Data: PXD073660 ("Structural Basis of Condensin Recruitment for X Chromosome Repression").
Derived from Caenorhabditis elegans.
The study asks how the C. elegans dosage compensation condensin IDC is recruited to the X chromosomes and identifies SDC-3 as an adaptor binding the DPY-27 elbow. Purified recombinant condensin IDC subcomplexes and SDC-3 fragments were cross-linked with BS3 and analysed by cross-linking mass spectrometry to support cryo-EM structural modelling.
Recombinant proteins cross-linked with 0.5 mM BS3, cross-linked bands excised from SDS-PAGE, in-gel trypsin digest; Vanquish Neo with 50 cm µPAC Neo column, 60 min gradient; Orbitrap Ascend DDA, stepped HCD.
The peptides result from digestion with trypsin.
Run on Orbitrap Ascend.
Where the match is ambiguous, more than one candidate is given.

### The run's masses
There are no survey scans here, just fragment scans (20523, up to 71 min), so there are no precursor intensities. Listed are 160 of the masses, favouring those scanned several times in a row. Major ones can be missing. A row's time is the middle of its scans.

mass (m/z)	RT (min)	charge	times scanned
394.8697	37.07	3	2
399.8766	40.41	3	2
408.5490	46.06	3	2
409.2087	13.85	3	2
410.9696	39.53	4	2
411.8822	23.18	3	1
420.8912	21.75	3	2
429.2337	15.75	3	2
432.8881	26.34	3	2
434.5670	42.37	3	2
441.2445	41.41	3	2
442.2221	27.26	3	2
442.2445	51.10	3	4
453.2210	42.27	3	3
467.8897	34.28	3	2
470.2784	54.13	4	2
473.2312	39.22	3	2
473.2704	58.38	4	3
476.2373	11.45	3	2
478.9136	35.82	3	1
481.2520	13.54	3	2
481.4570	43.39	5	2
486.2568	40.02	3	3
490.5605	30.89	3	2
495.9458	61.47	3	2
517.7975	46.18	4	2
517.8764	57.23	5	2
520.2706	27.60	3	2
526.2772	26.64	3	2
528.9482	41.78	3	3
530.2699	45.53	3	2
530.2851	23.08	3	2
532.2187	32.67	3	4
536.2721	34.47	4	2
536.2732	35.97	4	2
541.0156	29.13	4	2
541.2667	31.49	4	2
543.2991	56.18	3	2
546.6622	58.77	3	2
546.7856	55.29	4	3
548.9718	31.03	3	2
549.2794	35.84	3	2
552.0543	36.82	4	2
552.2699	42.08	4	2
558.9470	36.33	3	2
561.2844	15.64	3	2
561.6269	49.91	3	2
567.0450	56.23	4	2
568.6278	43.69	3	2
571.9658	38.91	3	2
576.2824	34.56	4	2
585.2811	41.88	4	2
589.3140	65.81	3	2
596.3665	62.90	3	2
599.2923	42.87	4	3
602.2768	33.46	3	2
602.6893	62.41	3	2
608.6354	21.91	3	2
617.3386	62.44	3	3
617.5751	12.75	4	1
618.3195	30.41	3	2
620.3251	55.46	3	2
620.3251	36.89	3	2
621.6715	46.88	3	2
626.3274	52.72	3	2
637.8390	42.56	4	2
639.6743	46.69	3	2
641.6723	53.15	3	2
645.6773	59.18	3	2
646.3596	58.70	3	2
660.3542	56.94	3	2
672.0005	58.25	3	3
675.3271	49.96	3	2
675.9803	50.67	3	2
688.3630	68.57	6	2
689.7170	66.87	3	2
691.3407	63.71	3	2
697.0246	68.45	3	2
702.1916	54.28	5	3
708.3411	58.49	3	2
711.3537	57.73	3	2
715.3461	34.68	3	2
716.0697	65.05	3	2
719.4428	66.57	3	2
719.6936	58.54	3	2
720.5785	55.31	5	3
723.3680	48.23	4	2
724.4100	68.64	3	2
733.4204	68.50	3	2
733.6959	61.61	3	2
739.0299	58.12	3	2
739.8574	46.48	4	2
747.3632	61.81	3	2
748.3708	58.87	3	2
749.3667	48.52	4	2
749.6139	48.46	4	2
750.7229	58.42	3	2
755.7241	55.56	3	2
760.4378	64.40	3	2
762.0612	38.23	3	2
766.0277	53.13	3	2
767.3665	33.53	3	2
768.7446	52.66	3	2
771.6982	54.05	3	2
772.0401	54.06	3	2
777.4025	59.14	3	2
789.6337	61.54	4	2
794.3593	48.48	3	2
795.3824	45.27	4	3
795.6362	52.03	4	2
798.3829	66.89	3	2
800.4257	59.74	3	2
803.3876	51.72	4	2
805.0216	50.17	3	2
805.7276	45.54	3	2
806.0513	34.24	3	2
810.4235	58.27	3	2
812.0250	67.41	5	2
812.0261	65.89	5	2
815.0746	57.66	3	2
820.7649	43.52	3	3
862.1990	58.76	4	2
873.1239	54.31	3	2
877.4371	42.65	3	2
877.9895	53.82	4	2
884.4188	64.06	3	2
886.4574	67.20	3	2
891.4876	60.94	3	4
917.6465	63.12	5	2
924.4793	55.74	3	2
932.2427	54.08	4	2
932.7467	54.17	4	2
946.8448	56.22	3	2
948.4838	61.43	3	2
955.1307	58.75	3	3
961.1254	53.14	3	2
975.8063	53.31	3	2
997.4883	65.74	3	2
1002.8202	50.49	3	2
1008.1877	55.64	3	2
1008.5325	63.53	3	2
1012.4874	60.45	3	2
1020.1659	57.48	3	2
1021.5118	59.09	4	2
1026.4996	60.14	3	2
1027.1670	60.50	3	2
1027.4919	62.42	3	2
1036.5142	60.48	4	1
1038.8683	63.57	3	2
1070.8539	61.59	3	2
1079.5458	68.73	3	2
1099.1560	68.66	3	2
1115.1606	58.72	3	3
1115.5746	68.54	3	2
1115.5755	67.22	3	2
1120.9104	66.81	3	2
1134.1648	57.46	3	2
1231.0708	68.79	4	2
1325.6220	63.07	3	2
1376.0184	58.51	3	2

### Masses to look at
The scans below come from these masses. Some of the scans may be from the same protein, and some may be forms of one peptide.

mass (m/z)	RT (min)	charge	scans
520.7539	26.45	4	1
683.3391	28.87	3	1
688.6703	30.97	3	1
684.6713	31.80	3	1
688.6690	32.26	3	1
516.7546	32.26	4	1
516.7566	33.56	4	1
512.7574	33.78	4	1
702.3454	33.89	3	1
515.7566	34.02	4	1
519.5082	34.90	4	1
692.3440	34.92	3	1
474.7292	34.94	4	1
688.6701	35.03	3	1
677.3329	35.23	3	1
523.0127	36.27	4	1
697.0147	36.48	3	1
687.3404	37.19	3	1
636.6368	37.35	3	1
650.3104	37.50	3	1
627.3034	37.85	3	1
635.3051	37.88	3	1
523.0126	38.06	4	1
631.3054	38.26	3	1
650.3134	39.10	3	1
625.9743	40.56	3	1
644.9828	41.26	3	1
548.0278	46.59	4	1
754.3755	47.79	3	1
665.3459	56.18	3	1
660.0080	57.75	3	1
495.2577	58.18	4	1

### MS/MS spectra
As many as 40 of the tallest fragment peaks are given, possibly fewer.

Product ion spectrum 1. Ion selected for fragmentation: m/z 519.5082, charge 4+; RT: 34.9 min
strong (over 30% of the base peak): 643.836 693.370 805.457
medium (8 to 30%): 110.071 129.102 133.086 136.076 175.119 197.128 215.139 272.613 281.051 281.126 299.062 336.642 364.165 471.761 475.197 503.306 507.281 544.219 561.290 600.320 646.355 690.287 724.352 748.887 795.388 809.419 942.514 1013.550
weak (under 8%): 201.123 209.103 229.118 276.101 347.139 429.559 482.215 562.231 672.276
Identified fragments: 175.12 -> y(1) +R, 805.46 -> y(6), 942.51 -> y(7) +H, 471.76 -> y(7)^2+, 1013.55 -> y(8) +A, 507.28 -> y(8)^2+, 600.32 -> y(9)^2+ +W, 643.84 -> y(10)^2+ +S, 429.56 -> y(10)^3+, 693.37 -> y(11)^2+ +V, 276.10 -> b(2) +(+43.01)-MT, 347.14 -> b(3) +A, 475.20 -> b(4) +Q, 562.23 -> b(5) +S, 690.29 -> b(6) +Q, 748.89 -> y(12)-NH3^2+, 544.22 -> b(5)-H2O, 672.28 -> b(6)-H2O, 209.10 -> int AH, 482.22 -> int SWAH, 110.07 -> immonium H, 136.08 -> immonium Y
Call: (+43.01)-MTAQSQVSWAHPEYIKR
Certainty: probable
Other possibilities: none in contention
Source protein: Zinc finger protein sdc-3 (sdc-3, P34706)

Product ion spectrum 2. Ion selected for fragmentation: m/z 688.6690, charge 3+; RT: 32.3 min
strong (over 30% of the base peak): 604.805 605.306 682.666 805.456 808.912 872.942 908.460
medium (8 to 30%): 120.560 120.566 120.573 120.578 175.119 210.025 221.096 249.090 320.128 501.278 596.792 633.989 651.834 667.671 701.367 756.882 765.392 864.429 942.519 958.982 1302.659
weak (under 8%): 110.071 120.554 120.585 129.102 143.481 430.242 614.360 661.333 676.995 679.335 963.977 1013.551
Against scan 1, the neutral mass is about 11.02 Da lighter. The peaks in common include scan 1's y(1), y(6), y(7) and y(8).
Identified fragments: 175.12 -> y(1) +R, 805.46 -> y(6), 942.52 -> y(7) +H, 1013.55 -> y(8) +A, 1302.66 -> y(10) +SW(+15.99), 651.83 -> y(10)^2+, 701.37 -> y(11)^2+ +V, 765.39 -> y(12)^2+ +Q, 808.91 -> y(13)^2+ +S, 872.94 -> y(14)^2+ +Q, 908.46 -> y(15)^2+ +A, 958.98 -> y(16)^2+ +T, 249.09 -> b(2) +M(+15.99)T, 320.13 -> b(3) +A, 756.88 -> y(12)-NH3^2+, 864.43 -> y(14)-NH3^2+, 221.10 -> a(2), 682.67 -> parent-H2O^3+, 110.07 -> immonium H
Call: M(+15.99)TAQSQVSW(+15.99)AHPEYIKR
Certainty: favoured
Other possibilities: none in contention
Source protein: Zinc finger protein sdc-3 (sdc-3, P34706), if the peptide is right

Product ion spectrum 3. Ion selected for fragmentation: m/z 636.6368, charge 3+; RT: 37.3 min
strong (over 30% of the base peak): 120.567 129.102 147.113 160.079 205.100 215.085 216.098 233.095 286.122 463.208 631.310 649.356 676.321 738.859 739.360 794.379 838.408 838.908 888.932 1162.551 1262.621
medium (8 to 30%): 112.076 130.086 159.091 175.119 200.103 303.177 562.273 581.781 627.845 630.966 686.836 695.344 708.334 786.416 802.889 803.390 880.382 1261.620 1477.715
Identified fragments: 147.11 -> y(1) +K, 649.36 -> y(5), 786.42 -> y(6) +H, 1162.55 -> y(9) +SW(+31.99)A, 581.78 -> y(9)^2+, 1261.62 -> y(10) +V, 631.31 -> y(10)^2+, 695.34 -> y(11)^2+ +Q, 738.86 -> y(12)^2+ +S, 802.89 -> y(13)^2+ +Q, 838.41 -> y(14)^2+ +A, 888.93 -> y(15)^2+ +T, 233.10 -> b(2) +MT, 129.10 -> y(1)-H2O, 130.09 -> y(1)-NH3, 686.84 -> y(11)-NH3^2+, 794.38 -> y(13)-NH3^2+, 215.09 -> b(2)-H2O, 286.12 -> b(3)-H2O, 205.10 -> a(2), 630.97 -> parent-NH3^3+, 200.10 -> int AQ, 216.10 -> int QS, 159.09 -> immonium W, 739.36 -> y(12)^2+ isotope, 803.39 -> y(13)^2+ isotope, 838.91 -> y(14)^2+ isotope, 1262.62 -> y(10) isotope
Call: MTAQSQVSW(+31.99)AHPEYIK
Certainty: probable
Other possibilities: none in contention
Source protein: Zinc finger protein sdc-3 (sdc-3, P34706)

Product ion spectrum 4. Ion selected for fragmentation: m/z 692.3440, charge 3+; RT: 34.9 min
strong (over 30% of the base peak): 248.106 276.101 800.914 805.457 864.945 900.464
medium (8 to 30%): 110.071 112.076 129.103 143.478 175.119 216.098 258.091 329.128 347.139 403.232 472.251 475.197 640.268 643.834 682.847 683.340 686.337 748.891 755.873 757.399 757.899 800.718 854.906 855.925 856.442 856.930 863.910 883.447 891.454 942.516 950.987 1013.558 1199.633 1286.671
The same neutral mass as scan 1, in a different charge state and at about the same time. Recurring here: that scan's b(2), b(3), b(4), y(1), y(6), y(7), y(8) and y(10)^2+.
Identified fragments: 175.12 -> y(1) +R, 805.46 -> y(6), 403.23 -> y(6)^2+, 942.52 -> y(7) +H, 1013.56 -> y(8) +A, 1199.63 -> y(9) +W, 1286.67 -> y(10) +S, 643.83 -> y(10)^2+, 757.40 -> y(12)^2+ +QV, 800.91 -> y(13)^2+ +S, 864.95 -> y(14)^2+ +Q, 900.46 -> y(15)^2+ +A, 950.99 -> y(16)^2+ +T, 276.10 -> b(2) +(+43.01)-MT, 347.14 -> b(3) +A, 475.20 -> b(4) +Q, 748.89 -> y(12)-NH3^2+, 891.45 -> y(15)-H2O^2+, 258.09 -> b(2)-H2O, 329.13 -> b(3)-H2O, 248.11 -> a(2), 686.34 -> parent-H2O^3+, 216.10 -> int QS, 110.07 -> immonium H, 757.90 -> y(12)^2+ isotope
Call: (+43.01)-MTAQSQVSWAHPEYIKR
Certainty: probable
Other possibilities: none in contention
Source protein: Zinc finger protein sdc-3 (sdc-3, P34706)

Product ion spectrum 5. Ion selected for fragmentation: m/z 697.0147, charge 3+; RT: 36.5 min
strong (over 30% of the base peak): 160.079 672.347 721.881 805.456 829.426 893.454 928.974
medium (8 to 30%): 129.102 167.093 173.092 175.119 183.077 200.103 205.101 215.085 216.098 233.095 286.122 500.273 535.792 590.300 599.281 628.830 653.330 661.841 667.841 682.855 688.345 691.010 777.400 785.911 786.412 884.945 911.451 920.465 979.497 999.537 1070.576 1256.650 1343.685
Against scan 3, this peptide measures about 181.13 Da heavier. The peaks in common include that scan's b(2). Moved by the same mass, divided by the ion's charge: scan 3's y(9) to 1343.69 (y(10) here), y(9)^2+ to 672.35 (y(10)^2+ here), y(10)^2+ to 721.88 (y(11)^2+ here), y(11)^2+ to 785.91 (y(12)^2+ here), y(12)^2+ to 829.43 (y(13)^2+ here).
Identified fragments: 175.12 -> y(1) +R, 805.46 -> y(6), 999.54 -> y(7) +H(+57.02), 500.27 -> y(7)^2+, 1070.58 -> y(8) +A, 535.79 -> y(8)^2+, 1256.65 -> y(9) +W, 628.83 -> y(9)^2+, 1343.69 -> y(10) +S, 672.35 -> y(10)^2+, 721.88 -> y(11)^2+ +V, 785.91 -> y(12)^2+ +Q, 829.43 -> y(13)^2+ +S, 893.45 -> y(14)^2+ +Q, 928.97 -> y(15)^2+ +A, 979.50 -> y(16)^2+ +T, 653.33 -> y(16)^3+, 233.10 -> b(2) +MT, 777.40 -> y(12)-NH3^2+, 884.95 -> y(14)-NH3^2+, 920.47 -> y(15)-NH3^2+, 215.09 -> b(2)-H2O, 286.12 -> b(3)-H2O, 205.10 -> a(2), 691.01 -> parent-H2O^3+, 173.09 -> int TA, 200.10 -> int AQ, 216.10 -> int QS, 786.41 -> y(12)^2+ isotope
Call: MTAQSQVSWAH(+57.02)PEYIKR
Certainty: probable
Other possibilities: none in contention
Source protein: Zinc finger protein sdc-3 (sdc-3, P34706)

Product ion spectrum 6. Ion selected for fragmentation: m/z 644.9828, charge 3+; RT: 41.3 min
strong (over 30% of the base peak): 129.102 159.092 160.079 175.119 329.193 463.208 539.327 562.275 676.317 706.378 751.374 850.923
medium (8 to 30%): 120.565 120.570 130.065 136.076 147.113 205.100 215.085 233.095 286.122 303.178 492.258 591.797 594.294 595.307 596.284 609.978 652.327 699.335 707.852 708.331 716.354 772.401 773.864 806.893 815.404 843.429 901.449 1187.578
Against scan 3, the neutral mass is about 25.04 Da heavier. The peaks in common include that scan's b(2) and y(1). Shifted by that mass, divided by the ion's charge: that scan's y(9) to 1187.58, y(9)^2+ to 594.29, y(11)^2+ to 707.85, y(12)^2+ to 751.37, y(13)^2+ to 815.40.
Identified fragments: 147.11 -> y(1) +K, 706.38 -> y(5), 843.43 -> y(6) +H, 1187.58 -> y(9) +SWA, 594.29 -> y(9)^2+, 707.85 -> y(11)^2+ +QV, 751.37 -> y(12)^2+ +S, 815.40 -> y(13)^2+ +Q, 850.92 -> y(14)^2+ +A, 901.45 -> y(15)^2+ +T, 233.10 -> b(2) +MT, 129.10 -> y(1)-H2O, 699.34 -> y(11)-NH3^2+, 806.89 -> y(13)-NH3^2+, 215.09 -> b(2)-H2O, 286.12 -> b(3)-H2O, 205.10 -> a(2), 136.08 -> immonium Y, 159.09 -> immonium W
Call: MTAQSQVSWAHPE(+57.02)YIK
Certainty: favoured
Other possibilities: none in contention
Source protein: Zinc finger protein sdc-3 (sdc-3, P34706), if the peptide is right

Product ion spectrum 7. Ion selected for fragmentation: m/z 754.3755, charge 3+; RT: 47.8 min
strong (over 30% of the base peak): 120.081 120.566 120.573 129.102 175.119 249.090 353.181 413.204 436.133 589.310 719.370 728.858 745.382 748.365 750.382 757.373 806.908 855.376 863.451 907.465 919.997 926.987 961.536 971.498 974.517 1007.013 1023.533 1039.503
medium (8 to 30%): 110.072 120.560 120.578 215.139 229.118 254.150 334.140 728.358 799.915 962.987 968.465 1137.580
Identified fragments: 175.12 -> y(1) +R, 961.54 -> y(7), 750.38 -> y(11)^2+, 799.92 -> y(12)^2+ +V, 907.47 -> y(14)^2+ +SQ, 971.50 -> y(15)^2+ +Q, 1007.01 -> y(16)^2+ +A, 249.09 -> b(2) +M(+15.99)T, 962.99 -> y(15)-NH3^2+, 748.37 -> parent-H2O^3+, 110.07 -> immonium H
Call: M(+15.99)TAQSQVSWAH(+57.02)PEYIKRR
Certainty: outside chance
Other possibilities: M(+15.99)TAQSQVSWAHPEYIK(+57.02)RR (outside chance)
The site of the modification is ambiguous.
Source protein: Zinc finger protein sdc-3 (sdc-3, P34706), if the peptide is right

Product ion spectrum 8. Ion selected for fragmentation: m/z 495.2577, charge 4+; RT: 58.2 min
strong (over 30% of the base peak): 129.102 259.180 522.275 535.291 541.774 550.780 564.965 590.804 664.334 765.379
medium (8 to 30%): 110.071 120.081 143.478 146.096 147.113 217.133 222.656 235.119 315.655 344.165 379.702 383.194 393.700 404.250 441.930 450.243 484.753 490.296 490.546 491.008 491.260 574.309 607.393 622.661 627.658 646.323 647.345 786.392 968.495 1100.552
Identified fragments: 147.11 -> y(1) +K, 404.25 -> y(3) +KE, 535.29 -> y(4) +M, 664.33 -> y(5) +E, 765.38 -> y(6) +T, 383.19 -> y(6)^2+, 627.66 -> y(16)^3+, 315.66 -> b(5)^2+, 344.17 -> b(6)^2+ +G, 786.39 -> b(7) +V, 393.70 -> b(7)^2+, 450.24 -> b(8)^2+ +I, 1100.55 -> b(10) +SN, 550.78 -> b(10)^2+, 129.10 -> y(1)-H2O, 646.32 -> y(5)-H2O, 968.50 -> b(9)-H2O, 484.75 -> b(9)-H2O^2+, 541.77 -> b(10)-H2O^2+, 217.13 -> a(2), 110.07 -> immonium H, 120.08 -> immonium F
Call: PFTFHGVISNITEMKEK
Certainty: secure
Other possibilities: none in contention
Source protein: Zinc finger protein sdc-3 (sdc-3, P34706)

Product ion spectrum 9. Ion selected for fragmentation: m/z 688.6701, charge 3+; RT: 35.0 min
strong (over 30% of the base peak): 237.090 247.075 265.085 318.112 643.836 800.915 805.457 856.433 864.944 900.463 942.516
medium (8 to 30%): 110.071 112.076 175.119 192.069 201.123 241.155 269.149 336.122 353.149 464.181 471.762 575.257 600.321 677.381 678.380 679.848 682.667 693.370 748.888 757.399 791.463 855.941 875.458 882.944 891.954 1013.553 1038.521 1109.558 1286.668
Against scan 1, this peptide measures about 11.02 Da lighter. Shared peaks include that scan's y(1), y(6), y(7), y(7)^2+, y(8), y(9)^2+, y(10)^2+ and y(11)^2+. Shifted by that mass: that scan's b(2) to 265.09, b(3) to 336.12, b(4) to 464.18.
Identified fragments: 175.12 -> y(1) +R, 805.46 -> y(6), 942.52 -> y(7) +H, 471.76 -> y(7)^2+, 1013.55 -> y(8) +A, 600.32 -> y(9)^2+ +W, 1286.67 -> y(10) +S, 643.84 -> y(10)^2+, 693.37 -> y(11)^2+ +V, 757.40 -> y(12)^2+ +Q, 800.92 -> y(13)^2+ +S, 864.94 -> y(14)^2+ +Q, 900.46 -> y(15)^2+ +A, 265.09 -> b(2) +M(+31.99)T, 336.12 -> b(3) +A, 464.18 -> b(4) +Q, 748.89 -> y(12)-NH3^2+, 855.94 -> y(14)-H2O^2+, 856.43 -> y(14)-NH3^2+, 891.95 -> y(15)-NH3^2+, 247.08 -> b(2)-H2O, 318.11 -> b(3)-H2O, 237.09 -> a(2), 682.67 -> parent-H2O^3+, 110.07 -> immonium H
Call: M(+31.99)TAQSQVSWAHPEYIKR
Certainty: probable
Other possibilities: none in contention
Source protein: Zinc finger protein sdc-3 (sdc-3, P34706)

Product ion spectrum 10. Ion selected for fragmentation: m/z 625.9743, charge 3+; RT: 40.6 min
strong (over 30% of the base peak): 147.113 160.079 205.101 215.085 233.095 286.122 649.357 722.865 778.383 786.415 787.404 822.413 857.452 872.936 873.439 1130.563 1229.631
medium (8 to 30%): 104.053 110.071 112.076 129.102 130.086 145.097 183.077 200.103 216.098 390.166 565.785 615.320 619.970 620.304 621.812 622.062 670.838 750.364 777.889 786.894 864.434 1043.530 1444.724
Relative to scan 3, the neutral mass is about 31.99 Da lighter. Shared peaks include that scan's b(2), y(1), y(5) and y(6). Shifted by that mass, divided by the ion's charge: that scan's y(9) to 1130.56, y(9)^2+ to 565.79, y(10) to 1229.63, y(10)^2+ to 615.32, y(12)^2+ to 722.87.
Identified fragments: 147.11 -> y(1) +K, 649.36 -> y(5), 786.42 -> y(6) +H, 857.45 -> y(7) +A, 1043.53 -> y(8) +W, 1130.56 -> y(9) +S, 565.79 -> y(9)^2+, 1229.63 -> y(10) +V, 615.32 -> y(10)^2+, 1444.72 -> y(12) +SQ, 722.87 -> y(12)^2+, 786.89 -> y(13)^2+ +Q, 822.41 -> y(14)^2+ +A, 872.94 -> y(15)^2+ +T, 233.10 -> b(2) +MT, 129.10 -> y(1)-H2O, 130.09 -> y(1)-NH3, 670.84 -> y(11)-NH3^2+, 777.89 -> y(13)-H2O^2+, 778.38 -> y(13)-NH3^2+, 215.09 -> b(2)-H2O, 286.12 -> b(3)-H2O, 205.10 -> a(2), 619.97 -> parent-H2O^3+, 620.30 -> parent-NH3^3+, 200.10 -> int AQ, 216.10 -> int QS, 390.17 -> int PEY, 104.05 -> immonium M, 110.07 -> immonium H, 873.44 -> y(15)^2+ isotope
Call: MTAQSQVSWAHPEYIK
Certainty: secure
Other possibilities: none in contention
Source protein: Zinc finger protein sdc-3 (sdc-3, P34706)

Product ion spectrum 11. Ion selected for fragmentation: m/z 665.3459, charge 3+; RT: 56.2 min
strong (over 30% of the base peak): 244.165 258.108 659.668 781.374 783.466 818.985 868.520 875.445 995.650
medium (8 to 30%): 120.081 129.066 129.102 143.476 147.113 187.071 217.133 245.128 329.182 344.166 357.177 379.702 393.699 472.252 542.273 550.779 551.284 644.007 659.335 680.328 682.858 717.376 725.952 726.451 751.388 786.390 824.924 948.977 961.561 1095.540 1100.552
Relative to scan 8, this peptide measures about 16.01 Da heavier. The peaks in common include that scan's b(6)^2+, b(7), b(7)^2+, b(10), b(10)^2+ and y(1).
Identified fragments: 147.11 -> y(1) +K, 551.28 -> y(4) +M(+15.99)KE, 680.33 -> y(5) +E, 781.37 -> y(6) +T, 1095.54 -> y(9) +SNI, 682.86 -> y(12)^2+ +GVI, 751.39 -> y(13)^2+ +H, 824.92 -> y(14)^2+ +F, 875.45 -> y(15)^2+ +T, 948.98 -> y(16)^2+ +F, 245.13 -> b(2) +PF, 344.17 -> b(6)^2+, 786.39 -> b(7) +V, 393.70 -> b(7)^2+, 1100.55 -> b(10) +ISN, 550.78 -> b(10)^2+, 129.10 -> y(1)-H2O, 717.38 -> y(6)-CH4SO, 542.27 -> b(10)-NH3^2+, 217.13 -> a(2), 644.01 -> parent-CH4SO^3+, 659.34 -> parent-H2O^3+, 659.67 -> parent-NH3^3+, 329.18 -> int NIT, 120.08 -> immonium F
Call: PFTFHGVISNITEM(+15.99)KEK
Certainty: probable
Other possibilities: none in contention
Source protein: Zinc finger protein sdc-3 (sdc-3, P34706)

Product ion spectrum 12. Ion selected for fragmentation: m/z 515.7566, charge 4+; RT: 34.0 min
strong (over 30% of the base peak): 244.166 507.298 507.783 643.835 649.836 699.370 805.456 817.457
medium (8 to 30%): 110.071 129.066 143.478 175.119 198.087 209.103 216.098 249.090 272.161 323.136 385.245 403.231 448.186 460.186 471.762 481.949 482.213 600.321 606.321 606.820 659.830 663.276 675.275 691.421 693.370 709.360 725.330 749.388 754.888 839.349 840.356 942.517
Identified fragments: 175.12 -> y(1) +R, 805.46 -> y(6), 403.23 -> y(6)^2+, 942.52 -> y(7) +H, 471.76 -> y(7)^2+, 600.32 -> y(9)^2+ +WA, 643.84 -> y(10)^2+ +S, 693.37 -> y(11)^2+ +V, 460.19 -> b(4), 675.28 -> b(6) +SQ, 482.21 -> int SWAH, 110.07 -> immonium H
Call: (+27.99)-MTAQSQVSWAHPEYIKR
Certainty: outside chance
Other possibilities: MT(+27.99)AQSQVSWAHPEYIKR (outside chance)
The site of the modification is ambiguous.
Source protein: Zinc finger protein sdc-3 (sdc-3, P34706), if the peptide is right

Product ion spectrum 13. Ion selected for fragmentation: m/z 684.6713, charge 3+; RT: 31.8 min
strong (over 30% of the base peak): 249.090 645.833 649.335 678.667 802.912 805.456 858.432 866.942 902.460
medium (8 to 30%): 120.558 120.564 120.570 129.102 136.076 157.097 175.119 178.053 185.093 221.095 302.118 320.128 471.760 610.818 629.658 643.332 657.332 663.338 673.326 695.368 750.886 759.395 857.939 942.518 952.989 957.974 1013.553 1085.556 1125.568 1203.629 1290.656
Compared with scan 9, this peptide measures about 12.00 Da lighter. The peaks in common include that scan's y(1), y(6), y(7), y(7)^2+ and y(8).
Identified fragments: 175.12 -> y(1) +R, 805.46 -> y(6), 942.52 -> y(7) +H, 471.76 -> y(7)^2+, 1013.55 -> y(8) +A, 1203.63 -> y(9) +W(+3.99), 1290.66 -> y(10) +S, 645.83 -> y(10)^2+, 695.37 -> y(11)^2+ +V, 759.40 -> y(12)^2+ +Q, 802.91 -> y(13)^2+ +S, 866.94 -> y(14)^2+ +Q, 902.46 -> y(15)^2+ +A, 952.99 -> y(16)^2+ +T, 249.09 -> b(2) +M(+15.99)T, 320.13 -> b(3) +A, 750.89 -> y(12)-NH3^2+, 857.94 -> y(14)-H2O^2+, 858.43 -> y(14)-NH3^2+, 185.09 -> b(2)-CH4SO, 302.12 -> b(3)-H2O, 221.10 -> a(2), 663.34 -> parent-CH4SO^3+, 678.67 -> parent-H2O^3+, 136.08 -> immonium Y
Call: M(+15.99)TAQSQVSW(+3.99)AHPEYIKR
Certainty: probable
Other possibilities: none in contention
Source protein: Zinc finger protein sdc-3 (sdc-3, P34706)

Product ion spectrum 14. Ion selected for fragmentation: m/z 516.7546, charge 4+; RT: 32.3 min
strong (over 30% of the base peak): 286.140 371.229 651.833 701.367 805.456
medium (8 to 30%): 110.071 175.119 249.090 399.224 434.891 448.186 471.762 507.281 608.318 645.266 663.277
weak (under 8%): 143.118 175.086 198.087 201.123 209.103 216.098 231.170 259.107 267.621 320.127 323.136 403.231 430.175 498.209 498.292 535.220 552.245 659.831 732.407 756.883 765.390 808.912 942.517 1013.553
Compared with scan 13, this peptide measures about 12.00 Da heavier. The peaks in common include that scan's b(2), b(3), y(1), y(6), y(7), y(7)^2+ and y(8). Moved by the same mass, divided by the ion's charge: scan 13's y(10)^2+ to 651.83, y(11)^2+ to 701.37, y(12)^2+ to 765.39, y(13)^2+ to 808.91.
Identified fragments: 175.12 -> y(1) +R, 805.46 -> y(6), 403.23 -> y(6)^2+, 942.52 -> y(7) +H, 471.76 -> y(7)^2+, 1013.55 -> y(8) +A, 507.28 -> y(8)^2+, 608.32 -> y(9)^2+ +W(+15.99), 651.83 -> y(10)^2+ +S, 434.89 -> y(10)^3+, 701.37 -> y(11)^2+ +V, 765.39 -> y(12)^2+ +Q, 808.91 -> y(13)^2+ +S, 249.09 -> b(2) +M(+15.99)T, 320.13 -> b(3) +A, 448.19 -> b(4) +Q, 535.22 -> b(5) +S, 663.28 -> b(6) +Q, 756.88 -> y(12)-NH3^2+, 430.18 -> b(4)-H2O, 645.27 -> b(6)-H2O, 198.09 -> int QS-H2O, 209.10 -> int AH, 216.10 -> int QS, 498.21 -> int SW(+15.99)AH, 110.07 -> immonium H
Call: M(+15.99)TAQSQVSW(+15.99)AHPEYIKR
Certainty: probable
Other possibilities: none in contention
Source protein: Zinc finger protein sdc-3 (sdc-3, P34706)

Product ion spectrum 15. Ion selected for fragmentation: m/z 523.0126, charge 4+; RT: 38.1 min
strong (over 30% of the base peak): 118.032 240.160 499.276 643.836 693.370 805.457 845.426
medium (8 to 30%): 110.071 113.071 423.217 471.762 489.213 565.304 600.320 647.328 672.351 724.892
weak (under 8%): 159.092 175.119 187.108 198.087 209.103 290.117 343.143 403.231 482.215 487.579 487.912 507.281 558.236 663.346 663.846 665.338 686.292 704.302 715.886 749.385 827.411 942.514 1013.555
Against scan 4, this peptide measures about 14.01 Da heavier. Shared peaks include that scan's y(1), y(6), y(6)^2+, y(7), y(8) and y(10)^2+. Shifted by that mass: that scan's b(2) to 290.12, b(4) to 489.21.
Identified fragments: 175.12 -> y(1) +R, 805.46 -> y(6), 403.23 -> y(6)^2+, 942.51 -> y(7) +H, 471.76 -> y(7)^2+, 1013.56 -> y(8) +A, 507.28 -> y(8)^2+, 600.32 -> y(9)^2+ +W, 643.84 -> y(10)^2+ +S, 693.37 -> y(11)^2+ +V, 290.12 -> b(2) +(+57.02)-MT, 489.21 -> b(4) +AQ, 704.30 -> b(6) +SQ, 343.14 -> b(3)-H2O, 558.24 -> b(5)-H2O, 686.29 -> b(6)-H2O, 482.22 -> int SWAH, 110.07 -> immonium H, 159.09 -> immonium W
Call: (+57.02)-MTAQSQVSWAHPEYIKR
Certainty: uncertain
Other possibilities: M(+57.02)TAQSQVSWAHPEYIKR (outside chance)
The site of the modification is ambiguous.
Source protein: Zinc finger protein sdc-3 (sdc-3, P34706), if the peptide is right

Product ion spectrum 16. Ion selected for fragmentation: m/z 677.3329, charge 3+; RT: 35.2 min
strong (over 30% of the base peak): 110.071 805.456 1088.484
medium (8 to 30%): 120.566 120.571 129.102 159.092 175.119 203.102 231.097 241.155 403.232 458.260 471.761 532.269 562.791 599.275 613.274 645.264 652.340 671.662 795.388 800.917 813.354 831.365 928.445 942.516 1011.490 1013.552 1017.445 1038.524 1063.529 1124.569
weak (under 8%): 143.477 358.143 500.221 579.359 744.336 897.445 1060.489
Compared with scan 14, this peptide measures about 34.01 Da lighter. Recurring here: that scan's y(1), y(6), y(6)^2+, y(7), y(7)^2+ and y(8).
Identified fragments: 175.12 -> y(1) +R, 579.36 -> y(4) +YIK, 805.46 -> y(6) +PE, 403.23 -> y(6)^2+, 942.52 -> y(7) +H, 471.76 -> y(7)^2+, 1013.55 -> y(8) +A, 800.92 -> y(13)^2+, 645.26 -> b(6), 744.34 -> b(7) +V, 831.37 -> b(8) +S, 1017.45 -> b(9) +W, 1088.48 -> b(10) +A, 613.27 -> b(11)^2+ +H, 928.45 -> b(16)^2+, 813.35 -> b(8)-H2O, 1060.49 -> a(10), 671.66 -> parent-NH3^3+, 110.07 -> immonium H, 159.09 -> immonium W
Call: M(+15.99)T(-18.01)AQSQVSWAHPEYIKR
Certainty: favoured
Other possibilities: none in contention
Source protein: Zinc finger protein sdc-3 (sdc-3, P34706), if the peptide is right

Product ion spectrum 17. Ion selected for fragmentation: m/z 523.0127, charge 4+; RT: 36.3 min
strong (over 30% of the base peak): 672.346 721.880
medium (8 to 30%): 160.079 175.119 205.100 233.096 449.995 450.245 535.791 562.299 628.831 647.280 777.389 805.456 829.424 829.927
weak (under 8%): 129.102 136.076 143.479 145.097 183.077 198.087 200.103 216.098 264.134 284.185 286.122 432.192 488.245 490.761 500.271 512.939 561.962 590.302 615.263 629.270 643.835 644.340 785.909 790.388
Same neutral mass as scan 5, at another charge and at about the same time. Shared peaks include that scan's y(6), y(7)^2+, y(8)^2+, y(9)^2+, y(10)^2+, y(11)^2+, y(12)^2+ and y(13)^2+.
Identified fragments: 175.12 -> y(1) +R, 805.46 -> y(6), 500.27 -> y(7)^2+ +H(+57.02), 535.79 -> y(8)^2+ +A, 628.83 -> y(9)^2+ +W, 672.35 -> y(10)^2+ +S, 721.88 -> y(11)^2+ +V, 785.91 -> y(12)^2+ +Q, 829.42 -> y(13)^2+ +S, 233.10 -> b(2) +MT, 432.19 -> b(4) +AQ, 647.28 -> b(6) +SQ, 777.39 -> y(12)-NH3^2+, 286.12 -> b(3)-H2O, 629.27 -> b(6)-H2O, 205.10 -> a(2), 198.09 -> int QS-H2O, 200.10 -> int AQ, 216.10 -> int QS, 136.08 -> immonium Y, 829.93 -> y(13)^2+ isotope
Call: MTAQSQVSWAH(+57.02)PEYIKR
Certainty: favoured
Other possibilities: none in contention
Source protein: Zinc finger protein sdc-3 (sdc-3, P34706), if the peptide is right

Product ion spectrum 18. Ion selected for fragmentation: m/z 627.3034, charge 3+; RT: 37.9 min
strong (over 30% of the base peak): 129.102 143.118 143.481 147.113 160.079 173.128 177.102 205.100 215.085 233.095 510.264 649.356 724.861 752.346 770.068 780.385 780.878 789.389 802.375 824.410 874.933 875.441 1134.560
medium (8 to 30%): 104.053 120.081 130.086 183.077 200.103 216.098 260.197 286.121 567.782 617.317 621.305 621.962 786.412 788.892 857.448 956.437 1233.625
Against scan 10, this peptide measures about 3.99 Da heavier. The peaks in common include scan 10's b(2), y(1), y(5), y(6) and y(7). Moved by the same mass, divided by the ion's charge: that scan's y(9) to 1134.56, y(9)^2+ to 567.78, y(10) to 1233.63, y(10)^2+ to 617.32, y(12)^2+ to 724.86.
Identified fragments: 147.11 -> y(1) +K, 260.20 -> y(2) +I, 649.36 -> y(5) +PEY, 786.41 -> y(6) +H, 857.45 -> y(7) +A, 1134.56 -> y(9) +SW(+3.99), 567.78 -> y(9)^2+, 1233.63 -> y(10) +V, 617.32 -> y(10)^2+, 724.86 -> y(12)^2+ +SQ, 788.89 -> y(13)^2+ +Q, 824.41 -> y(14)^2+ +A, 874.93 -> y(15)^2+ +T, 233.10 -> b(2) +MT, 129.10 -> y(1)-H2O, 130.09 -> y(1)-NH3, 215.09 -> b(2)-H2O, 286.12 -> b(3)-H2O, 205.10 -> a(2), 621.31 -> parent-H2O^3+, 200.10 -> int AQ, 216.10 -> int QS, 104.05 -> immonium M, 789.39 -> y(13)^2+ isotope, 875.44 -> y(15)^2+ isotope
Call: MTAQSQVSW(+3.99)AHPEYIK
Certainty: probable
Other possibilities: none in contention
Source protein: Zinc finger protein sdc-3 (sdc-3, P34706)

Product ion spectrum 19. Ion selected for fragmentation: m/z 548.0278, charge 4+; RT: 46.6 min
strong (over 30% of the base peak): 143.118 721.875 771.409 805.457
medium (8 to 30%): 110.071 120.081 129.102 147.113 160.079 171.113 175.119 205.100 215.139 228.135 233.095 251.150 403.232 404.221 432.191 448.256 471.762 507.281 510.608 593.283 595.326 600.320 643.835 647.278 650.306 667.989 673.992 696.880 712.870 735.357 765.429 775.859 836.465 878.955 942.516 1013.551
Identified fragments: 175.12 -> y(1) +R, 721.88 -> y(11)^2+, 771.41 -> y(12)^2+ +V, 878.96 -> y(14)^2+ +SQ, 233.10 -> b(2) +MT, 712.87 -> y(11)-H2O^2+, 205.10 -> a(2), 110.07 -> immonium H
Call: MTAQ(+0.98)SQVSWAHPEYIKRR
Certainty: outside chance
Other possibilities: MTAQSQVSWAHPEYIKRR at M+1 (outside chance); MTAQSQ(+0.98)VSWAHPEYIKRR (outside chance)
Either deamidation, or the instrument picked a heavier isotope.
Source protein: Zinc finger protein sdc-3 (sdc-3, P34706), if the peptide is right

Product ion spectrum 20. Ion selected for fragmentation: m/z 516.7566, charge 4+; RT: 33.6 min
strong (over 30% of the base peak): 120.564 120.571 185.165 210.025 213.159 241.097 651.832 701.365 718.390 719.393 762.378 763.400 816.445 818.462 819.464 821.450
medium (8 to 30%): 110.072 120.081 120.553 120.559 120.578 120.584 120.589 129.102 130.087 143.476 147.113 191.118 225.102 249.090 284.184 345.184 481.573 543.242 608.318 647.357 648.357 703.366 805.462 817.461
Identified fragments: 805.46 -> y(6), 608.32 -> y(9)^2+ +W(+15.99)AH, 651.83 -> y(10)^2+ +S, 701.37 -> y(11)^2+ +V, 249.09 -> b(2) +M(+15.99)T, 110.07 -> immonium H
Call: M(+15.99)TAQSQVSW(+15.99)AHPEYIKR
Certainty: outside chance
Other possibilities: M(+15.99)TAQSQVSWAHP(+15.99)EYIKR (outside chance)
The site of the modification is ambiguous.
Source protein: Zinc finger protein sdc-3 (sdc-3, P34706), if the peptide is right

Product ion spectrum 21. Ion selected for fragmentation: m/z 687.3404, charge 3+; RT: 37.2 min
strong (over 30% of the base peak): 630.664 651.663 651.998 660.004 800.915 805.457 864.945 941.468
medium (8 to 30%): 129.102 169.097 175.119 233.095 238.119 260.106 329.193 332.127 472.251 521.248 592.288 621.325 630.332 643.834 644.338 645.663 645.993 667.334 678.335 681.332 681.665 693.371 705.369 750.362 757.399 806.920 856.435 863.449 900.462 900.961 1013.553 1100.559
Identified fragments: 175.12 -> y(1) +R, 805.46 -> y(6), 1013.55 -> y(8) +AH, 643.83 -> y(10)^2+ +SW, 693.37 -> y(11)^2+ +V, 757.40 -> y(12)^2+ +Q, 800.92 -> y(13)^2+ +S, 864.95 -> y(14)^2+ +Q, 900.46 -> y(15)^2+ +A, 332.13 -> b(3) +MT(+27.99)A, 856.44 -> y(14)-NH3^2+, 233.10 -> a(2), 681.33 -> parent-H2O^3+, 681.67 -> parent-NH3^3+, 644.34 -> y(10)^2+ isotope, 900.96 -> y(15)^2+ isotope
Call: MT(+27.99)AQSQVSWAHPEYIKR
Certainty: uncertain
Other possibilities: (+27.99)-MTAQSQVSWAHPEYIKR (uncertain)
The site of the modification is ambiguous.
Source protein: Zinc finger protein sdc-3 (sdc-3, P34706)

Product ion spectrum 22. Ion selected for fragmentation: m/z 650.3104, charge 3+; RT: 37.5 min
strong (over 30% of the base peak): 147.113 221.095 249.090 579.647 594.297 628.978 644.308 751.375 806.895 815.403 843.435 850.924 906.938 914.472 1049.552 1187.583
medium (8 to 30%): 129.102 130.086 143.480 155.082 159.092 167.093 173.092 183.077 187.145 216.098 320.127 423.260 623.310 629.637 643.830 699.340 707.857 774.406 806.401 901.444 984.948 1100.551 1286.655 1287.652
Compared with scan 14, this peptide measures about 115.08 Da lighter. Recurring here: scan 14's b(2) and b(3). Moved by the same mass, divided by the ion's charge: that scan's y(10)^2+ to 594.30 (y(9)^2+ here), y(11)^2+ to 643.83 (y(10)^2+ here), y(12)^2+ to 707.86 (y(11)^2+ here), y(13)^2+ to 751.38 (y(12)^2+ here).
Identified fragments: 147.11 -> y(1) +K, 423.26 -> y(3) +YI, 843.44 -> y(6) +H(+57.02)PE, 914.47 -> y(7) +A, 1100.55 -> y(8) +W, 1187.58 -> y(9) +S, 594.30 -> y(9)^2+, 1286.66 -> y(10) +V, 643.83 -> y(10)^2+, 707.86 -> y(11)^2+ +Q, 751.38 -> y(12)^2+ +S, 815.40 -> y(13)^2+ +Q, 850.92 -> y(14)^2+ +A, 901.44 -> y(15)^2+ +T, 249.09 -> b(2) +M(+15.99)T, 320.13 -> b(3) +A, 129.10 -> y(1)-H2O, 130.09 -> y(1)-NH3, 699.34 -> y(11)-NH3^2+, 806.40 -> y(13)-H2O^2+, 806.90 -> y(13)-NH3^2+, 221.10 -> a(2), 628.98 -> parent-CH4SO^3+, 644.31 -> parent-H2O^3+, 155.08 -> int TA-H2O, 173.09 -> int TA, 216.10 -> int QS, 159.09 -> immonium W, 1287.65 -> y(10) isotope
Call: M(+15.99)TAQSQVSWAH(+57.02)PEYIK
Certainty: uncertain
Other possibilities: M(+15.99)TAQSQVSWAHPE(+57.02)YIK (outside chance)
The site of the modification is ambiguous.
Source protein: Zinc finger protein sdc-3 (sdc-3, P34706), if the peptide is right

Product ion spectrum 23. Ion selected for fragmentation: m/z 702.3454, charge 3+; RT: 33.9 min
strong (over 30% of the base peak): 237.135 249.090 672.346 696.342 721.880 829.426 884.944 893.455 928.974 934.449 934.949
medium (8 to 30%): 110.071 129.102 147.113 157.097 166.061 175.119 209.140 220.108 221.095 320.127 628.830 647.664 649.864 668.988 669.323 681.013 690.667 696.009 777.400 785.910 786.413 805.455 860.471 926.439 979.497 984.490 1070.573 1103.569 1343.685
Relative to scan 14, this peptide measures about 41.03 Da heavier. The peaks in common include that scan's b(2), b(3), y(1) and y(6). Moved by the same mass, divided by the ion's charge: scan 14's y(9)^2+ to 628.83, y(10)^2+ to 672.35, y(11)^2+ to 721.88, y(12)^2+ to 785.91, y(13)^2+ to 829.43.
Identified fragments: 175.12 -> y(1) +R, 805.46 -> y(6), 1070.57 -> y(8) +AH(+57.02), 628.83 -> y(9)^2+ +W, 1343.69 -> y(10) +S, 672.35 -> y(10)^2+, 721.88 -> y(11)^2+ +V, 785.91 -> y(12)^2+ +Q, 829.43 -> y(13)^2+ +S, 893.46 -> y(14)^2+ +Q, 928.97 -> y(15)^2+ +A, 979.50 -> y(16)^2+ +T, 249.09 -> b(2) +M(+15.99)T, 320.13 -> b(3) +A, 777.40 -> y(12)-NH3^2+, 884.94 -> y(14)-NH3^2+, 221.10 -> a(2), 681.01 -> parent-CH4SO^3+, 696.34 -> parent-H2O^3+, 110.07 -> immonium H, 786.41 -> y(12)^2+ isotope
Call: M(+15.99)TAQSQVSWAH(+57.02)PEYIKR
Certainty: favoured
Other possibilities: none in contention
Source protein: Zinc finger protein sdc-3 (sdc-3, P34706), if the peptide is right

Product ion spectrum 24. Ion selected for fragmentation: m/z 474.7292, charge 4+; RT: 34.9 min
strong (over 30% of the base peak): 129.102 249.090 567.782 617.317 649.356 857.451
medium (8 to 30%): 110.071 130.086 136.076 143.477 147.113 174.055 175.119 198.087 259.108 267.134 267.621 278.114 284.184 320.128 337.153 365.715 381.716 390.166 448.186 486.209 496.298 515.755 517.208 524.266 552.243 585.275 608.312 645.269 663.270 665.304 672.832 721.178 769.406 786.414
Compared with scan 18, the neutral mass is about 16.00 Da heavier. Shared peaks include scan 18's y(1), y(5), y(6), y(7), y(9)^2+ and y(10)^2+. Shifted by that mass: scan 18's b(2) to 249.09.
Identified fragments: 147.11 -> y(1) +K, 649.36 -> y(5), 786.41 -> y(6) +H, 857.45 -> y(7) +A, 524.27 -> y(8)^2+ +W(+3.99), 567.78 -> y(9)^2+ +S, 617.32 -> y(10)^2+ +V, 249.09 -> b(2) +M(+15.99)T, 320.13 -> b(3) +A, 448.19 -> b(4) +Q, 663.27 -> b(6) +SQ, 129.10 -> y(1)-H2O, 130.09 -> y(1)-NH3, 515.76 -> y(8)-NH3^2+, 608.31 -> y(10)-H2O^2+, 672.83 -> y(11)-NH3^2+, 517.21 -> b(5)-H2O, 645.27 -> b(6)-H2O, 278.11 -> int SW(+3.99), 390.17 -> int PEY, 486.21 -> int SW(+3.99)AH, 110.07 -> immonium H, 136.08 -> immonium Y
Call: M(+15.99)TAQSQVSW(+3.99)AHPEYIK
Certainty: probable
Other possibilities: none in contention
Source protein: Zinc finger protein sdc-3 (sdc-3, P34706)

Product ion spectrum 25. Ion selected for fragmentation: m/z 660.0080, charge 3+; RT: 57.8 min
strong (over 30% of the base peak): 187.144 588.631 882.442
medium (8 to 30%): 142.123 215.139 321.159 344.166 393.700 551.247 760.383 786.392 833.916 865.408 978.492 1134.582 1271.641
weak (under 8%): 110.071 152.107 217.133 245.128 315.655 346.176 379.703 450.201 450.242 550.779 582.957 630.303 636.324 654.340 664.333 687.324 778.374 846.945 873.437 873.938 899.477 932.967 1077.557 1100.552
The same neutral mass as scan 8, in a different charge state and at about the same time. Shared peaks include scan 8's b(5)^2+, b(6)^2+, b(7), b(7)^2+, b(8)^2+, b(10), b(10)^2+ and y(5).
Identified fragments: 664.33 -> y(5), 245.13 -> b(2) +PF, 346.18 -> b(3) +T, 630.30 -> b(5) +FH, 315.66 -> b(5)^2+, 687.32 -> b(6) +G, 344.17 -> b(6)^2+, 786.39 -> b(7) +V, 393.70 -> b(7)^2+, 899.48 -> b(8) +I, 450.24 -> b(8)^2+, 1100.55 -> b(10) +SN, 550.78 -> b(10)^2+, 217.13 -> a(2), 110.07 -> immonium H
Call: PFTFHGVISNITEMKEK
Certainty: secure
Other possibilities: none in contention
Source protein: Zinc finger protein sdc-3 (sdc-3, P34706)

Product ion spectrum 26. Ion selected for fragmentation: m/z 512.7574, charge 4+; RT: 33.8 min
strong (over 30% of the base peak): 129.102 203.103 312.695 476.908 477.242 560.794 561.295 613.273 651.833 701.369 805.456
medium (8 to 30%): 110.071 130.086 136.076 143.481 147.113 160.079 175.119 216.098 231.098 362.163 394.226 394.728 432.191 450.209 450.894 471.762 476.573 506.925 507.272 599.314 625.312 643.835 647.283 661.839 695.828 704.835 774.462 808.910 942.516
Identified fragments: 175.12 -> y(1) +R, 805.46 -> y(6), 942.52 -> y(7) +H, 471.76 -> y(7)^2+, 651.83 -> y(10)^2+ +SW(+15.99)A, 701.37 -> y(11)^2+ +V, 808.91 -> y(13)^2+ +SQ, 432.19 -> b(4), 647.28 -> b(6) +SQ, 394.23 -> y(6)-H2O^2+, 599.31 -> y(9)-H2O^2+, 613.27 -> b(11)-H2O^2+, 216.10 -> int QS, 110.07 -> immonium H, 136.08 -> immonium Y
Call: MTAQSQVSW(+15.99)AHPEYIKR
Certainty: uncertain
Other possibilities: none in contention
Source protein: Zinc finger protein sdc-3 (sdc-3, P34706), if the peptide is right

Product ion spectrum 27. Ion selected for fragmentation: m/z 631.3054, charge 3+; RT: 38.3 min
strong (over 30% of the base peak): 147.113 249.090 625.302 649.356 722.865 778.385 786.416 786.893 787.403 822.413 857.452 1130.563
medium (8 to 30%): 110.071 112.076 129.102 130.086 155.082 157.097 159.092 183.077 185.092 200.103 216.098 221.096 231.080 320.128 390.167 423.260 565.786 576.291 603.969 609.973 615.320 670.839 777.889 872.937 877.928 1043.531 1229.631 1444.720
Compared with scan 24, the neutral mass is about 3.99 Da lighter. Recurring here: scan 24's b(2), b(3), y(1), y(5), y(6) and y(7). Moved by the same mass, divided by the ion's charge: scan 24's y(9)^2+ to 565.79, y(10)^2+ to 615.32.
Identified fragments: 147.11 -> y(1) +K, 423.26 -> y(3) +YI, 649.36 -> y(5) +PE, 786.42 -> y(6) +H, 857.45 -> y(7) +A, 1043.53 -> y(8) +W, 1130.56 -> y(9) +S, 565.79 -> y(9)^2+, 1229.63 -> y(10) +V, 615.32 -> y(10)^2+, 1444.72 -> y(12) +SQ, 722.87 -> y(12)^2+, 786.89 -> y(13)^2+ +Q, 822.41 -> y(14)^2+ +A, 872.94 -> y(15)^2+ +T, 249.09 -> b(2) +M(+15.99)T, 320.13 -> b(3) +A, 129.10 -> y(1)-H2O, 130.09 -> y(1)-NH3, 670.84 -> y(11)-NH3^2+, 777.89 -> y(13)-H2O^2+, 778.39 -> y(13)-NH3^2+, 185.09 -> b(2)-CH4SO, 231.08 -> b(2)-H2O, 221.10 -> a(2), 609.97 -> parent-CH4SO^3+, 625.30 -> parent-H2O^3+, 200.10 -> int AQ, 216.10 -> int QS, 390.17 -> int PEY, 110.07 -> immonium H, 159.09 -> immonium W
Call: M(+15.99)TAQSQVSWAHPEYIK
Certainty: secure
Other possibilities: none in contention
Source protein: Zinc finger protein sdc-3 (sdc-3, P34706)

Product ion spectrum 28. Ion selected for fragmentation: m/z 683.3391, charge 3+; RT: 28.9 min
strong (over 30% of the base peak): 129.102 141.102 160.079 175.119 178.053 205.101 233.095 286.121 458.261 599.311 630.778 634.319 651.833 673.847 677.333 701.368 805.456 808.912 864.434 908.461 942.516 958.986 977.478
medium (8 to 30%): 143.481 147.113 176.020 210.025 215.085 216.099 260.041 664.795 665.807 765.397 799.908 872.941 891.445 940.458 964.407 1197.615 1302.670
Relative to scan 14, this peptide measures about 15.99 Da lighter. The peaks in common include scan 14's y(1), y(6), y(7), y(10)^2+, y(11)^2+, y(12)^2+ and y(13)^2+. Moved by the same mass: that scan's b(2) to 233.10.
Identified fragments: 175.12 -> y(1) +R, 805.46 -> y(6), 942.52 -> y(7) +H, 1302.67 -> y(10) +SW(+15.99)A, 651.83 -> y(10)^2+, 701.37 -> y(11)^2+ +V, 765.40 -> y(12)^2+ +Q, 808.91 -> y(13)^2+ +S, 872.94 -> y(14)^2+ +Q, 908.46 -> y(15)^2+ +A, 958.99 -> y(16)^2+ +T, 233.10 -> b(2) +MT, 1197.62 -> y(9)-H2O, 599.31 -> y(9)-H2O^2+, 799.91 -> y(13)-H2O^2+, 864.43 -> y(14)-NH3^2+, 215.09 -> b(2)-H2O, 286.12 -> b(3)-H2O, 205.10 -> a(2), 677.33 -> parent-H2O^3+, 216.10 -> int QS
Call: MTAQSQVSW(+15.99)AHPEYIKR
Certainty: favoured
Other possibilities: none in contention
Source protein: Zinc finger protein sdc-3 (sdc-3, P34706), if the peptide is right

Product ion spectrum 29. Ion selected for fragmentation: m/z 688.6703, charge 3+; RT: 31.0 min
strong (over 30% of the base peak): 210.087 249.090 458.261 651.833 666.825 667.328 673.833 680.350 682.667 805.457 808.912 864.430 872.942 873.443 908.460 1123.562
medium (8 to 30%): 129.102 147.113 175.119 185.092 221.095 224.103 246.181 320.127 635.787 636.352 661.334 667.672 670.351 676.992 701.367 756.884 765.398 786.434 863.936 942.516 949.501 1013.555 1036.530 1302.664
Same neutral mass as scan 14, in a different charge state. Recurring here: that scan's y(1), y(6), y(7), y(8), y(10)^2+, y(11)^2+, y(12)^2+ and y(13)^2+.
Identified fragments: 175.12 -> y(1) +R, 805.46 -> y(6), 942.52 -> y(7) +H, 1013.56 -> y(8) +A, 1302.66 -> y(10) +SW(+15.99), 651.83 -> y(10)^2+, 701.37 -> y(11)^2+ +V, 765.40 -> y(12)^2+ +Q, 808.91 -> y(13)^2+ +S, 872.94 -> y(14)^2+ +Q, 908.46 -> y(15)^2+ +A, 249.09 -> b(2) +M(+15.99)T, 320.13 -> b(3) +A, 756.88 -> y(12)-NH3^2+, 863.94 -> y(14)-H2O^2+, 864.43 -> y(14)-NH3^2+, 185.09 -> b(2)-CH4SO, 221.10 -> a(2), 682.67 -> parent-H2O^3+, 873.44 -> y(14)^2+ isotope
Call: M(+15.99)TAQSQVSW(+15.99)AHPEYIKR
Certainty: favoured
Other possibilities: none in contention
Source protein: Zinc finger protein sdc-3 (sdc-3, P34706), if the peptide is right

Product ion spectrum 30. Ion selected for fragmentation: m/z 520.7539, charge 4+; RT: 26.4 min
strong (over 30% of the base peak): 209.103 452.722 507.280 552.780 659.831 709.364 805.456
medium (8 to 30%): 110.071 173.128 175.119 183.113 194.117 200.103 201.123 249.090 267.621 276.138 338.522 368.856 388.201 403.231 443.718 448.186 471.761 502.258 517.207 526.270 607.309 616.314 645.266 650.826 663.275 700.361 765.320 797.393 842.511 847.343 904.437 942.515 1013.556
Relative to scan 14, the neutral mass is about 16.00 Da heavier. The peaks in common include scan 14's b(6), y(1), y(6), y(6)^2+, y(7), y(7)^2+, y(8) and y(8)^2+. Moved by the same mass, divided by the ion's charge: scan 14's y(9)^2+ to 616.31, y(10)^2+ to 659.83, y(11)^2+ to 709.36.
Identified fragments: 175.12 -> y(1) +R, 805.46 -> y(6), 403.23 -> y(6)^2+, 942.52 -> y(7) +H, 471.76 -> y(7)^2+, 1013.56 -> y(8) +A, 507.28 -> y(8)^2+, 338.52 -> y(8)^3+, 616.31 -> y(9)^2+ +W(+31.99), 659.83 -> y(10)^2+ +S, 709.36 -> y(11)^2+ +V, 249.09 -> b(2) +M(+15.99)T, 448.19 -> b(4) +AQ, 663.28 -> b(6) +SQ, 607.31 -> y(9)-H2O^2+, 650.83 -> y(10)-H2O^2+, 700.36 -> y(11)-H2O^2+, 517.21 -> b(5)-H2O, 645.27 -> b(6)-H2O, 200.10 -> int AQ, 209.10 -> int AH, 110.07 -> immonium H
Call: M(+15.99)TAQSQVSW(+31.99)AHPEYIKR
Certainty: probable
Other possibilities: none in contention
Source protein: Zinc finger protein sdc-3 (sdc-3, P34706)

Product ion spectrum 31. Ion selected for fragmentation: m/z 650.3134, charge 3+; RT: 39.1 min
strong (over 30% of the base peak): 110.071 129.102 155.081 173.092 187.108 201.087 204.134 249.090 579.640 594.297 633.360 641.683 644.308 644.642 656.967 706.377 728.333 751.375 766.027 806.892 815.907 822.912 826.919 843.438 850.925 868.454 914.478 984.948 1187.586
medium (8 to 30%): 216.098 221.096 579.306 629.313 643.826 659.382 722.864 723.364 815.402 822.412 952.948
Relative to scan 27, the neutral mass is about 57.02 Da heavier. Shared peaks include that scan's b(2). Shifted by that mass: that scan's y(1) to 204.13, y(5) to 706.38, y(6) to 843.44, y(7) to 914.48, y(9) to 1187.59.
Identified fragments: 204.13 -> y(1) +K(+57.02), 706.38 -> y(5), 843.44 -> y(6) +H, 914.48 -> y(7) +A, 1187.59 -> y(9) +SW, 594.30 -> y(9)^2+, 643.83 -> y(10)^2+ +V, 751.38 -> y(12)^2+ +SQ, 815.40 -> y(13)^2+ +Q, 850.93 -> y(14)^2+ +A, 249.09 -> b(2) +M(+15.99)T, 187.11 -> y(1)-NH3, 806.89 -> y(13)-NH3^2+, 221.10 -> a(2), 644.31 -> parent-H2O^3+, 644.64 -> parent-NH3^3+, 155.08 -> int TA-H2O, 173.09 -> int TA, 216.10 -> int QS, 110.07 -> immonium H, 815.91 -> y(13)^2+ isotope
Call: M(+15.99)TAQSQVSWAHPEYIK(+57.02)
Certainty: favoured
Other possibilities: M(+15.99)TAQSQVSWAHPE(+57.02)YIK (outside chance)
The site of the modification is ambiguous.
Source protein: Zinc finger protein sdc-3 (sdc-3, P34706), if the peptide is right

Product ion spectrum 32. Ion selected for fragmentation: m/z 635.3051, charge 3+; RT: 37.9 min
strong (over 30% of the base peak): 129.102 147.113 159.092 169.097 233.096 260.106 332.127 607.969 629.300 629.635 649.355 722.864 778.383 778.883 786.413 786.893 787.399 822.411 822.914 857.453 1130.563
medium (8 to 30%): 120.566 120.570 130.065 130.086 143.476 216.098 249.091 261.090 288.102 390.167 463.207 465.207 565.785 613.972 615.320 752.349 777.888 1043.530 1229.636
Relative to scan 10, the neutral mass is about 27.99 Da heavier. Recurring here: scan 10's y(8), y(9), y(9)^2+, y(10), y(10)^2+, y(12)^2+, y(13)^2+ and y(14)^2+. Shifted by that mass: that scan's b(2) to 261.09.
Identified fragments: 147.11 -> y(1) +K, 649.36 -> y(5), 786.41 -> y(6) +H, 857.45 -> y(7) +A, 1043.53 -> y(8) +W, 1130.56 -> y(9) +S, 565.79 -> y(9)^2+, 1229.64 -> y(10) +V, 615.32 -> y(10)^2+, 722.86 -> y(12)^2+ +SQ, 786.89 -> y(13)^2+ +Q, 822.41 -> y(14)^2+ +A, 261.09 -> b(2) +MT(+27.99), 332.13 -> b(3) +A, 129.10 -> y(1)-H2O, 130.09 -> y(1)-NH3, 777.89 -> y(13)-H2O^2+, 778.38 -> y(13)-NH3^2+, 233.10 -> a(2), 629.30 -> parent-H2O^3+, 629.64 -> parent-NH3^3+, 216.10 -> int QS, 390.17 -> int PEY, 159.09 -> immonium W, 778.88 -> y(13)-NH3^2+ isotope, 787.40 -> y(13)^2+ isotope, 822.91 -> y(14)^2+ isotope
Call: MT(+27.99)AQSQVSWAHPEYIK
Certainty: favoured
Other possibilities: (+27.99)-MTAQSQVSWAHPEYIK (outside chance)
The site of the modification is ambiguous.
Source protein: Zinc finger protein sdc-3 (sdc-3, P34706)

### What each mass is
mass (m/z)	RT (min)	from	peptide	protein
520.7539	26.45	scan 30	M(+15.99)TAQSQVSW(+31.99)AHPEYIKR	sdc-3
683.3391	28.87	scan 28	MTAQSQVSW(+15.99)AHPEYIKR (uncertain)	sdc-3, if the peptide is right
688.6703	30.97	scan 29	M(+15.99)TAQSQVSW(+15.99)AHPEYIKR (uncertain)	sdc-3, if the peptide is right
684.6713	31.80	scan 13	M(+15.99)TAQSQVSW(+3.99)AHPEYIKR	sdc-3
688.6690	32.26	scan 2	M(+15.99)TAQSQVSW(+15.99)AHPEYIKR (uncertain)	sdc-3, if the peptide is right
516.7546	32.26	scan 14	M(+15.99)TAQSQVSW(+15.99)AHPEYIKR	sdc-3
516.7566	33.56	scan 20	M(+15.99)TAQSQVSW(+15.99)AHPEYIKR (only a guess)	sdc-3, if the peptide is right
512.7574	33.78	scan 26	MTAQSQVSW(+15.99)AHPEYIKR (only a guess)	sdc-3, if the peptide is right
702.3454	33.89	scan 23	M(+15.99)TAQSQVSWAH(+57.02)PEYIKR (uncertain)	sdc-3, if the peptide is right
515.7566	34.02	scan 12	(+27.99)-MTAQSQVSWAHPEYIKR (only a guess)	sdc-3, if the peptide is right
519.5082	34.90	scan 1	(+43.01)-MTAQSQVSWAHPEYIKR	sdc-3
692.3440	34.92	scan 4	(+43.01)-MTAQSQVSWAHPEYIKR	sdc-3
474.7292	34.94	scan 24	M(+15.99)TAQSQVSW(+3.99)AHPEYIK	sdc-3
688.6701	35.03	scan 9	M(+31.99)TAQSQVSWAHPEYIKR	sdc-3
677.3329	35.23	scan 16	M(+15.99)T(-18.01)AQSQVSWAHPEYIKR (uncertain)	sdc-3, if the peptide is right
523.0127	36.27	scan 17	MTAQSQVSWAH(+57.02)PEYIKR (uncertain)	sdc-3, if the peptide is right
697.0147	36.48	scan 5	MTAQSQVSWAH(+57.02)PEYIKR	sdc-3
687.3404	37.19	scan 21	MT(+27.99)AQSQVSWAHPEYIKR (site uncertain)	sdc-3
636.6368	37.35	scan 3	MTAQSQVSW(+31.99)AHPEYIK	sdc-3
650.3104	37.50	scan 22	M(+15.99)TAQSQVSWAH(+57.02)PEYIK (uncertain)	sdc-3, if the peptide is right
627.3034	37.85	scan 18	MTAQSQVSW(+3.99)AHPEYIK	sdc-3
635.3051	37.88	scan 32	MT(+27.99)AQSQVSWAHPEYIK (site uncertain)	sdc-3
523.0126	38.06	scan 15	(+57.02)-MTAQSQVSWAHPEYIKR (uncertain)	sdc-3, if the peptide is right
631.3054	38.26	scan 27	M(+15.99)TAQSQVSWAHPEYIK	sdc-3
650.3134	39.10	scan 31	M(+15.99)TAQSQVSWAHPEYIK(+57.02) (uncertain)	sdc-3, if the peptide is right
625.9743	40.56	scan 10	MTAQSQVSWAHPEYIK	sdc-3
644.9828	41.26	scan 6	MTAQSQVSWAHPE(+57.02)YIK (uncertain)	sdc-3, if the peptide is right
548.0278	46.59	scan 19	MTAQ(+0.98)SQVSWAHPEYIKRR (only a guess)	sdc-3, if the peptide is right
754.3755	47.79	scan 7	M(+15.99)TAQSQVSWAH(+57.02)PEYIKRR (only a guess)	sdc-3, if the peptide is right
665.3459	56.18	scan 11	PFTFHGVISNITEM(+15.99)KEK	sdc-3
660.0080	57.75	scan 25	PFTFHGVISNITEMKEK	sdc-3
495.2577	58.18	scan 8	PFTFHGVISNITEMKEK	sdc-3

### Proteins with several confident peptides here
- Scans 1, 3, 4, 5, 8, 9, 10, 11, 13, 14, 18, 21, 24, 25, 27, 30 and 32: 3 peptides of Zinc finger protein sdc-3 (sdc-3, P34706). These scans cover residues 1912-1928 and 1964-1980 of its 2150 residues. Scans 2, 6, 7, 12, 15, 16, 17, 19, 20, 22, 23, 26, 28, 29 and 31 may belong here too.